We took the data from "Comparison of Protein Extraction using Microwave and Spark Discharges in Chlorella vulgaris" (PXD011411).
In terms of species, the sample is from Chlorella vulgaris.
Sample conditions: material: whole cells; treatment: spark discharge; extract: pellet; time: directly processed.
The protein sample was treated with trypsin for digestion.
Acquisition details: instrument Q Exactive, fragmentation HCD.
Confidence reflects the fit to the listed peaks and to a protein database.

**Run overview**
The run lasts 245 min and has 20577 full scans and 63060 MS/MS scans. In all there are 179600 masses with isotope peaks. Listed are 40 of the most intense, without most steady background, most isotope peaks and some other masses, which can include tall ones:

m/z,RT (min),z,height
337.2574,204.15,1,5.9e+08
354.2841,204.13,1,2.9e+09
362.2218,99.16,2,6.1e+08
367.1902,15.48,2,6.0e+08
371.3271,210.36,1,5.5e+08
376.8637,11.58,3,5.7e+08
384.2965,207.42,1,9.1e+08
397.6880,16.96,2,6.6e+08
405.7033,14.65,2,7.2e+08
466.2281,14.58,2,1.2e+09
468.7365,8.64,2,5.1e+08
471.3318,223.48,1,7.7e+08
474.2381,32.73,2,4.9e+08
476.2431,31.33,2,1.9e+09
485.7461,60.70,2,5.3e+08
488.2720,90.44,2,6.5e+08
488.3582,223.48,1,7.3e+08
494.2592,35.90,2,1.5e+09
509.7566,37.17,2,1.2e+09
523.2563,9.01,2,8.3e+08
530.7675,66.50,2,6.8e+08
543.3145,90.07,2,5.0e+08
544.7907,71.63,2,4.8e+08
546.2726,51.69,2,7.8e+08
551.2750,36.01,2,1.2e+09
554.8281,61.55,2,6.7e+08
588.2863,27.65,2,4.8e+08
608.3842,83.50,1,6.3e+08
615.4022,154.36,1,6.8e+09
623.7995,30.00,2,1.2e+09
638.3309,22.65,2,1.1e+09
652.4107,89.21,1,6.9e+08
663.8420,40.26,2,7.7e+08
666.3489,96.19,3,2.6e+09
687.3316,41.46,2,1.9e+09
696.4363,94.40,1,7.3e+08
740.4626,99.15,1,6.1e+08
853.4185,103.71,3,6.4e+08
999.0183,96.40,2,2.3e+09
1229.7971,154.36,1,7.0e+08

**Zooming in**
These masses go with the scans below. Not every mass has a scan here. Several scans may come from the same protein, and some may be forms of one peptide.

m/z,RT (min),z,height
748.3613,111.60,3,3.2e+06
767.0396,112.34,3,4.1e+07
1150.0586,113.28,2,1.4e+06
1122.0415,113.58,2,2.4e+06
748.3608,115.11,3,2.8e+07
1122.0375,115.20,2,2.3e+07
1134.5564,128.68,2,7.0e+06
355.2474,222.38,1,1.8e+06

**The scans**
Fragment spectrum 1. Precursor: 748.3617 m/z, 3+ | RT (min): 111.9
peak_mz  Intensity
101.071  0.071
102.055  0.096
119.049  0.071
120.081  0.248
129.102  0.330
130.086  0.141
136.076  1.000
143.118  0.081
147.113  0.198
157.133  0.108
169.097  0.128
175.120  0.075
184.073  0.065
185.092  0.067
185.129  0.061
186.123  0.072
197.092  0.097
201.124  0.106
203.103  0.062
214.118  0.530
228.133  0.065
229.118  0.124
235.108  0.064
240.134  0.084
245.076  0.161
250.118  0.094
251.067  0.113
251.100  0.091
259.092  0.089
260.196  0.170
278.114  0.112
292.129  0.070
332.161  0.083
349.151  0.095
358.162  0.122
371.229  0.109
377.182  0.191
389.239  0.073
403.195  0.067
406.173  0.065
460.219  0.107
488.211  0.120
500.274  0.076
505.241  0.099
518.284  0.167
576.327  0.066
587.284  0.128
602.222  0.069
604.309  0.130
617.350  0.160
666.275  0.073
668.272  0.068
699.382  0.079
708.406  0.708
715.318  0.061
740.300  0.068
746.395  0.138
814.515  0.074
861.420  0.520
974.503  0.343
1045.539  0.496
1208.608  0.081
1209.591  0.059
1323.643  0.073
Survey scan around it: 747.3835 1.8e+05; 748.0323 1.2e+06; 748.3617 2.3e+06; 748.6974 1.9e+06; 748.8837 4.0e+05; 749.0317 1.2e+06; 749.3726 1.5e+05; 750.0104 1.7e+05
Explained peaks: 147.113 y1, 260.196 y2, 389.239 y3, 518.284 y4, 617.350 y5, 746.395 y6, 861.420 y7, 974.503 y8, 1045.539 y9, 1208.608 y10, 1323.643 y11, 214.118 b2, 377.182 b3, 505.241 b5, 604.309 b6, 129.102 y1-H2O, 130.086 y1-NH3, 371.229 y3-H2O, 500.274 y4-H2O, 197.092 b2-NH3, 488.211 b5-NH3, 587.284 b6-NH3, 186.123 a2, 157.133 internal AL-CO, 185.092 internal TT-H2O, 185.129 internal AL, 201.124 internal VT, 203.103 internal TT, 228.133 internal AGV, 229.118 internal LD, 235.108 internal YA, 245.076 internal DE, 250.118 internal NY-CO, 259.092 internal EE, 278.114 internal NY, 292.129 internal YAG, 349.151 internal NYA, 358.162 internal LDE, 406.173 internal NYAG, 102.055 immonium E, 136.076 immonium Y
Peptide matches:
1) VNYAGVTTNN(deam)YALDEVEELK, probability 60%
2) VNYAGVTTN(deam)NYALDEVEELK, probability 35%
Source protein: Photosystem I reaction center subunit IV (D9Q98_003953, A0A9D4TRA9)

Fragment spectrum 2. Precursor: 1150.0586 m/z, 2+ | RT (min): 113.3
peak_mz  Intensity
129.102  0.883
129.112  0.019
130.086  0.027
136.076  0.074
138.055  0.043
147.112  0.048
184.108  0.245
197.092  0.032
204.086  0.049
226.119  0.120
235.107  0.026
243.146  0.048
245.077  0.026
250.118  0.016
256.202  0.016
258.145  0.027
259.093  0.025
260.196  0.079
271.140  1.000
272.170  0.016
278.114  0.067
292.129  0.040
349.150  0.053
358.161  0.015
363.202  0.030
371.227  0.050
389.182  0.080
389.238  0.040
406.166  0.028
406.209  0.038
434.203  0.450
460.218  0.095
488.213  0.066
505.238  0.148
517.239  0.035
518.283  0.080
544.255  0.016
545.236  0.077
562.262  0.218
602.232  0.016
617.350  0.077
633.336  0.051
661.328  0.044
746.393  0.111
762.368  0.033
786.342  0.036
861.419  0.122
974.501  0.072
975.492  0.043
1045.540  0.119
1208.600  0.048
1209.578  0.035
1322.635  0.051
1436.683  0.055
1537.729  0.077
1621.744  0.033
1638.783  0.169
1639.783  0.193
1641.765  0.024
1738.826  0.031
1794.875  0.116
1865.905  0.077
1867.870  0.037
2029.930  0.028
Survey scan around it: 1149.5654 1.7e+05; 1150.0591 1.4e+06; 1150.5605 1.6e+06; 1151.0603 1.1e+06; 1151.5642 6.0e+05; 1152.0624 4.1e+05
Explained peaks: 147.112 y1, 260.196 y2, 389.238 y3, 518.283 y4, 617.350 y5, 746.393 y6, 861.419 y7, 974.501 y8, 1045.540 y9, 1208.600 y10, 1322.635 y11, 1436.683 y12, 1537.729 y13, 1638.783 y14, 1794.875 y16, 1865.905 y17, 271.140 b2, 434.203 b3, 505.238 b4, 562.262 b5, 661.328 b6, 762.368 b7, 130.086 y1-NH3, 371.227 y3-H2O, 1621.744 y14-NH3, 488.213 b4-NH3, 544.255 b5-H2O, 545.236 b5-NH3, 129.102 a1, 243.146 a2, 406.209 a3, 633.336 a6, 235.107 internal YA, 245.077 internal DE, 250.118 internal NY-CO, 258.145 internal GVT, 259.093 internal EE, 278.114 internal NY, 292.129 internal YAG, 349.150 internal NYA, 358.161 internal LDE, 136.076 immonium Y, 1639.783 y14 isotope
Peptide matches:
1) (cam)-VNYAGVTTNNYALDEVEELK, probability 65%
Source protein: Photosystem I reaction center subunit IV (D9Q98_003953, A0A9D4TRA9), if the peptide is right

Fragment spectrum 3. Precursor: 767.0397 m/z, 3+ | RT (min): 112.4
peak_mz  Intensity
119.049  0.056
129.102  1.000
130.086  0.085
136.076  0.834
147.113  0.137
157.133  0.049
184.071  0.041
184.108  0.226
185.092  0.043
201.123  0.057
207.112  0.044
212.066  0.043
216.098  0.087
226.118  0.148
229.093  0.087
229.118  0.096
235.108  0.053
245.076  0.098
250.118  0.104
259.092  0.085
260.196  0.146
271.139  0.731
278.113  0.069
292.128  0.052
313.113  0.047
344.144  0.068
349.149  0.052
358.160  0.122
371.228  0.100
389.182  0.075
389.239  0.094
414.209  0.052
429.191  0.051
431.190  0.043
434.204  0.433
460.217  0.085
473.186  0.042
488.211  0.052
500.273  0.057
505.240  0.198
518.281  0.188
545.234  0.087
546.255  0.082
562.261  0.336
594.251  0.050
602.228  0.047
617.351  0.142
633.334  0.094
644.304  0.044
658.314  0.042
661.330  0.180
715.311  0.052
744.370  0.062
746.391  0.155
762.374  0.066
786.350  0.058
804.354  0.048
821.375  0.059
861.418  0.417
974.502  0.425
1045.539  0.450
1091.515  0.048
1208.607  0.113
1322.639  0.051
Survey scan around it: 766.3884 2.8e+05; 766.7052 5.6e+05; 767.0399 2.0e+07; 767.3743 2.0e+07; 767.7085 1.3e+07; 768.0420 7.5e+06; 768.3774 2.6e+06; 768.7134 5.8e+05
Explained peaks: 147.113 y1, 260.196 y2, 389.239 y3, 518.281 y4, 617.351 y5, 746.391 y6, 861.418 y7, 974.502 y8, 1045.539 y9, 1208.607 y10, 1322.639 y11, 271.139 b2, 434.204 b3, 505.240 b4, 562.261 b5, 661.330 b6, 762.374 b7, 1091.515 b10, 130.086 y1-NH3, 371.228 y3-H2O, 500.273 y4-H2O, 488.211 b4-NH3, 545.234 b5-NH3, 644.304 b6-NH3, 744.370 b7-H2O, 129.102 a1, 633.334 a6, 201.123 internal VT, 207.112 internal YA-CO, 216.098 internal TN, 229.093 internal NN, 229.118 internal LD, 235.108 internal YA, 245.076 internal DE, 250.118 internal NY-CO, 259.092 internal EE, 278.113 internal NY, 292.128 internal YAG, 344.144 internal DEV, 349.149 internal NYA, 358.160 internal LDE, 431.190 internal TTNN, 473.186 internal DEVE, 136.076 immonium Y
Peptide matches:
1) (cam)-VNYAGVTTNNYALDEVEELK, probability 70%
Source protein: Photosystem I reaction center subunit IV (D9Q98_003953, A0A9D4TRA9), if the peptide is right

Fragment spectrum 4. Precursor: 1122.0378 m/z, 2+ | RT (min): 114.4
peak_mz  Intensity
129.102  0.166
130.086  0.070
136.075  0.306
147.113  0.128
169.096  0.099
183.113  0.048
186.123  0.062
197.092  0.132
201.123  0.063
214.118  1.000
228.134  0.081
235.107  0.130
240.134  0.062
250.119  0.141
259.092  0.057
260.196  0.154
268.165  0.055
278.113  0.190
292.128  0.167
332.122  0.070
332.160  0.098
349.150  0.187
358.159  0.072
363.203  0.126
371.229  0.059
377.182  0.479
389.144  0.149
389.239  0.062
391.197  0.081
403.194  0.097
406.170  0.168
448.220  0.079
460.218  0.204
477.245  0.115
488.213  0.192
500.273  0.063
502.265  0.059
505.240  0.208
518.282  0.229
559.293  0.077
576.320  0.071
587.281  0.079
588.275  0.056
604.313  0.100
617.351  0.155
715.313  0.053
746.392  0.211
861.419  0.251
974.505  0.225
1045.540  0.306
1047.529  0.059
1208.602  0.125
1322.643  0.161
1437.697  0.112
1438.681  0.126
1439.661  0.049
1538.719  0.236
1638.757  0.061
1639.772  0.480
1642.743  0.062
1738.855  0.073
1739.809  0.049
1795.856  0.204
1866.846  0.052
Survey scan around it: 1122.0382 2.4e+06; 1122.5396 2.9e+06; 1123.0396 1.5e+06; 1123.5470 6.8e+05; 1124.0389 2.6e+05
Explained peaks: 147.113 y1, 260.196 y2, 389.239 y3, 518.282 y4, 617.351 y5, 746.392 y6, 861.419 y7, 974.505 y8, 1045.540 y9, 1208.602 y10, 1322.643 y11, 1538.719 y13, 1639.772 y14, 1795.856 y16, 214.118 b2, 377.182 b3, 448.220 b4, 505.240 b5, 604.313 b6, 129.102 y1-H2O, 130.086 y1-NH3, 371.229 y3-H2O, 500.273 y4-H2O, 197.092 b2-NH3, 488.213 b5-NH3, 587.281 b6-NH3, 186.123 a2, 477.245 a5, 183.113 internal VT-H2O, 201.123 internal VT, 228.134 internal AGV, 235.107 internal YA, 250.119 internal NY-CO, 259.092 internal EE, 278.113 internal NY, 292.128 internal YAG, 349.150 internal NYA, 358.159 internal LDE, 391.197 internal YAGV, 406.170 internal NYAG, 136.075 immonium Y
Peptide matches:
1) VNYAGVTTN(deam)NYALDEVEELK, probability 95%
Source protein: Photosystem I reaction center subunit IV (D9Q98_003953, A0A9D4TRA9)

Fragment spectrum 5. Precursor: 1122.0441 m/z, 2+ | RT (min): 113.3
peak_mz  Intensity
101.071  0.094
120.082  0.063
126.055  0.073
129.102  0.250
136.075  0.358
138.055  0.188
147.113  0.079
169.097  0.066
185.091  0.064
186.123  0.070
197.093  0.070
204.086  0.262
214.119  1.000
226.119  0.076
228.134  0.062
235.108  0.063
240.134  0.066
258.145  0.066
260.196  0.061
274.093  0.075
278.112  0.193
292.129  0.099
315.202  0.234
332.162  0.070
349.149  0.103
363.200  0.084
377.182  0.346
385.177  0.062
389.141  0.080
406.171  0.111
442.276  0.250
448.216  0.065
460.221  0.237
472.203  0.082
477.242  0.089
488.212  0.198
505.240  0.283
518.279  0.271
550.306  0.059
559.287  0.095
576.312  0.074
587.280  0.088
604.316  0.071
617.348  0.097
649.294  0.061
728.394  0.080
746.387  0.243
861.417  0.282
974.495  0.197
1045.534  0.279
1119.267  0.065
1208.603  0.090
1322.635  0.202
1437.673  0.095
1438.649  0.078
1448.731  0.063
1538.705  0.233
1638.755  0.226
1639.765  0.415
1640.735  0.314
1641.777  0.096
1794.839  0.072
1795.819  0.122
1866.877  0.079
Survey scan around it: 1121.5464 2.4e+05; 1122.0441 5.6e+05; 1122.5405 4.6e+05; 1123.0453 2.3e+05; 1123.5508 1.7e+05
The same precursor as scan 4. Recurring here: that scan's y6, y7, y8, y9, y10, y11, y13 and y14.
Explained peaks: 147.113 y1, 260.196 y2, 518.279 y4, 617.348 y5, 746.387 y6, 861.417 y7, 974.495 y8, 1045.534 y9, 1208.603 y10, 1322.635 y11, 1437.673 y12, 1538.705 y13, 1639.765 y14, 1866.877 y17, 214.119 b2, 377.182 b3, 448.216 b4, 505.240 b5, 604.316 b6, 129.102 y1-H2O, 728.394 y6-H2O, 197.093 b2-NH3, 488.212 b5-NH3, 587.280 b6-NH3, 186.123 a2, 477.242 a5, 576.312 a6, 228.134 internal AGV, 235.108 internal YA, 240.134 internal GVT-H2O, 258.145 internal GVT, 278.112 internal NY, 292.129 internal YAG, 349.149 internal NYA, 406.171 internal NYAG, 136.075 immonium Y
Peptide matches:
1) VNYAGVTTN(deam)NYALDEVEELK, probability 95%
Source protein: Photosystem I reaction center subunit IV (D9Q98_003953, A0A9D4TRA9)

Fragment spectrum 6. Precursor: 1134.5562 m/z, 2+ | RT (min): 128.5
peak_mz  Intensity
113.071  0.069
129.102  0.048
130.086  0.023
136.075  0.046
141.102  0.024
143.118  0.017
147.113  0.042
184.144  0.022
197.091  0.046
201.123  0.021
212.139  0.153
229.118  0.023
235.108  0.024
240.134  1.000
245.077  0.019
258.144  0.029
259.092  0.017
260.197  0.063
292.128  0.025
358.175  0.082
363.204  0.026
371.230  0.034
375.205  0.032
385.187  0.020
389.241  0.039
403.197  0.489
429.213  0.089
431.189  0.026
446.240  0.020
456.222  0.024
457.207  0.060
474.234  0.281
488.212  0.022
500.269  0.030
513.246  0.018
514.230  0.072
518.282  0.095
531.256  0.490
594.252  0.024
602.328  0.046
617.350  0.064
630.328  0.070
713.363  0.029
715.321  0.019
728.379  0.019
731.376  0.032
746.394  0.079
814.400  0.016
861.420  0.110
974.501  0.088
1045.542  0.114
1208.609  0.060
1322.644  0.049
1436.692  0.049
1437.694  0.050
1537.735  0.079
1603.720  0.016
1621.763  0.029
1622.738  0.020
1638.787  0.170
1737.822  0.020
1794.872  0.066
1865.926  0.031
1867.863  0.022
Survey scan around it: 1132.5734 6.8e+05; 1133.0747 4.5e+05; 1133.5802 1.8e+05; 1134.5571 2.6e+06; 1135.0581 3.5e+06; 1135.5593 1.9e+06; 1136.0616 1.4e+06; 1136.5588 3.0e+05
Relative to scan 5, this peptide measures about 25.02 Da heavier. The peaks in common include that scan's y4, y5, y6, y7, y8, y9, y10 and y11.
Explained peaks: 147.113 y1, 260.197 y2, 389.241 y3, 518.282 y4, 617.350 y5, 746.394 y6, 861.420 y7, 974.501 y8, 1045.542 y9, 1208.609 y10, 1322.644 y11, 1436.692 y12, 1537.735 y13, 1638.787 y14, 1794.872 y16, 1865.926 y17, 240.134 b2, 403.197 b3, 474.234 b4, 531.256 b5, 630.328 b6, 731.376 b7, 129.102 y1-H2O, 130.086 y1-NH3, 371.230 y3-H2O, 500.269 y4-H2O, 728.379 y6-H2O, 1621.763 y14-NH3, 385.187 b3-H2O, 456.222 b4-H2O, 457.207 b4-NH3, 513.246 b5-H2O, 514.230 b5-NH3, 713.363 b7-H2O, 212.139 a2, 375.205 a3, 446.240 a4, 602.328 a6, 201.123 internal VT, 229.118 internal LD, 235.108 internal YA, 245.077 internal DE, 258.144 internal GVT, 259.092 internal EE, 292.128 internal YAG, 431.189 internal TTNN, 136.075 immonium Y, 1437.694 y12 isotope
Peptide matches:
1) (+26)-VNYAGVTTNNYALDEVEELK, probability 80%
Source protein: Photosystem I reaction center subunit IV (D9Q98_003953, A0A9D4TRA9), if the peptide is right

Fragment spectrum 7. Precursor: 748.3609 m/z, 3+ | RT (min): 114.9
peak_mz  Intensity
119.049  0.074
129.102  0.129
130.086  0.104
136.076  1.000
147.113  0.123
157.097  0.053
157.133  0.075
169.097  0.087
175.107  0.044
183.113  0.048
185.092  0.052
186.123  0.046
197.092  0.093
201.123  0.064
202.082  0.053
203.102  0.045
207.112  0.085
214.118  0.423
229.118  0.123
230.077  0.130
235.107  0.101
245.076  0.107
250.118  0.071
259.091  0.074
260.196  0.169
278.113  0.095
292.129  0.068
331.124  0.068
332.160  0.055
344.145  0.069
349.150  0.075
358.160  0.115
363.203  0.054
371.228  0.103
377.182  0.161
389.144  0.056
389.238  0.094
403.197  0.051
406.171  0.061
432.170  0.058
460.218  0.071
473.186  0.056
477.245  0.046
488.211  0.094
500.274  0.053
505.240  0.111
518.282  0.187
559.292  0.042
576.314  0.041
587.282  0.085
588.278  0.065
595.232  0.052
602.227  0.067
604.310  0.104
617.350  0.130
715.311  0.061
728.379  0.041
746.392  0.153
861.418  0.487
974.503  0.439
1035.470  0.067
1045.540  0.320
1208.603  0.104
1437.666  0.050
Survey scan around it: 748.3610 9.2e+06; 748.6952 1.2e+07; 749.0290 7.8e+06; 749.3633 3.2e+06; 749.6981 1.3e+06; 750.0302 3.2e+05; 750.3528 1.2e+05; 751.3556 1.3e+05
Explained peaks: 147.113 y1, 260.196 y2, 389.238 y3, 518.282 y4, 617.350 y5, 746.392 y6, 861.418 y7, 974.503 y8, 1045.540 y9, 1208.603 y10, 1437.666 y12, 214.118 b2, 377.182 b3, 505.240 b5, 604.310 b6, 1035.470 b10, 129.102 y1-H2O, 130.086 y1-NH3, 371.228 y3-H2O, 500.274 y4-H2O, 728.379 y6-H2O, 197.092 b2-NH3, 488.211 b5-NH3, 587.282 b6-NH3, 186.123 a2, 477.245 a5, 576.314 a6, 157.097 internal GV, 175.107 internal TT-CO, 183.113 internal VT-H2O, 185.092 internal TT-H2O, 201.123 internal VT, 202.082 internal N(deam)N-CO, 203.102 internal TT, 207.112 internal YA-CO, 229.118 internal LD, 230.077 internal N(deam)N, 235.107 internal YA, 245.076 internal DE, 250.118 internal NY-CO, 259.091 internal EE, 278.113 internal NY, 292.129 internal YAG, 331.124 internal TN(deam)N, 344.145 internal DEV, 349.150 internal NYA, 358.160 internal LDE, 406.171 internal NYAG, 432.170 internal TTN(deam)N, 473.186 internal DEVE, 136.076 immonium Y
Peptide matches:
1) VNYAGVTTN(deam)NYALDEVEELK, probability 50%
2) VNYAGVTTNN(deam)YALDEVEELK, probability 50%
Source protein: Photosystem I reaction center subunit IV (D9Q98_003953, A0A9D4TRA9)

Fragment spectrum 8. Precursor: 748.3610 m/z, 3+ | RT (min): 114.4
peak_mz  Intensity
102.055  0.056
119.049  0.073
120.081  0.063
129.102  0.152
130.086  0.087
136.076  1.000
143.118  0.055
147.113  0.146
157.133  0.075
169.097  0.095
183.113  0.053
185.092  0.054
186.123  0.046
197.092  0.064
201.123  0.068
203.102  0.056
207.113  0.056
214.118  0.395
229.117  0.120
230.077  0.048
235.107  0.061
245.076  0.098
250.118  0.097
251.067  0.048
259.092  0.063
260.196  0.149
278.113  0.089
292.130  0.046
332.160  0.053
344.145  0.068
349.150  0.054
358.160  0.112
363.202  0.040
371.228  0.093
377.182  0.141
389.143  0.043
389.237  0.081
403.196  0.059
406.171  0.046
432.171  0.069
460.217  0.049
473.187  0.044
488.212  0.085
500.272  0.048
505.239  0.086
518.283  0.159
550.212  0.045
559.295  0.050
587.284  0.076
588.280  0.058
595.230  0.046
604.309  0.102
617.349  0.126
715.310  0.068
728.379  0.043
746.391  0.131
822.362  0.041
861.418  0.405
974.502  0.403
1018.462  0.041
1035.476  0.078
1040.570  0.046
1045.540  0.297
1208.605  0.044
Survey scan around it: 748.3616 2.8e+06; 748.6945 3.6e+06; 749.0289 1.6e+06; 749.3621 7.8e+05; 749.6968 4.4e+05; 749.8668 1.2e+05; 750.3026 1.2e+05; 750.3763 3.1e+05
Explained peaks: 147.113 y1, 260.196 y2, 389.237 y3, 518.283 y4, 617.349 y5, 746.391 y6, 861.418 y7, 974.502 y8, 1045.540 y9, 1208.605 y10, 214.118 b2, 377.182 b3, 505.239 b5, 604.309 b6, 1035.476 b10, 129.102 y1-H2O, 130.086 y1-NH3, 371.228 y3-H2O, 500.272 y4-H2O, 728.379 y6-H2O, 197.092 b2-NH3, 488.212 b5-NH3, 587.284 b6-NH3, 186.123 a2, 183.113 internal VT-H2O, 185.092 internal TT-H2O, 201.123 internal VT, 203.102 internal TT, 207.113 internal YA-CO, 229.117 internal LD, 230.077 internal NN(deam), 235.107 internal YA, 245.076 internal DE, 250.118 internal NY-CO, 259.092 internal EE, 278.113 internal NY, 292.130 internal YAG, 344.145 internal DEV, 349.150 internal NYA, 358.160 internal LDE, 406.171 internal NYAG, 432.171 internal TTNN(deam), 473.187 internal DEVE, 102.055 immonium E, 136.076 immonium Y
Peptide matches:
1) VNYAGVTTNN(deam)YALDEVEELK, probability 50%
2) VNYAGVTTN(deam)NYALDEVEELK, probability 45%
Source protein: Photosystem I reaction center subunit IV (D9Q98_003953, A0A9D4TRA9)

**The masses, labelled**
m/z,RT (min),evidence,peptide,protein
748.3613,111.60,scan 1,VNYAGVTTNN(deam)YALDEVEELK (site uncertain),Photosystem I reaction center subunit IV (A0A9D4TRA9)
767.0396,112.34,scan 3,(cam)-VNYAGVTTNNYALDEVEELK (uncertain),"Photosystem I reaction center subunit IV (A0A9D4TRA9), if the peptide is right"
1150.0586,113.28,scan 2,(cam)-VNYAGVTTNNYALDEVEELK (uncertain),"Photosystem I reaction center subunit IV (A0A9D4TRA9), if the peptide is right"
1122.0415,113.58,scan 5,VNYAGVTTN(deam)NYALDEVEELK,Photosystem I reaction center subunit IV (A0A9D4TRA9)
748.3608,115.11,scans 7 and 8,VNYAGVTTN(deam)NYALDEVEELK (site uncertain),Photosystem I reaction center subunit IV (A0A9D4TRA9)
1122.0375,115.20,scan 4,VNYAGVTTN(deam)NYALDEVEELK,Photosystem I reaction center subunit IV (A0A9D4TRA9)
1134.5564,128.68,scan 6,(+26)-VNYAGVTTNNYALDEVEELK (uncertain),"Photosystem I reaction center subunit IV (A0A9D4TRA9), if the peptide is right"
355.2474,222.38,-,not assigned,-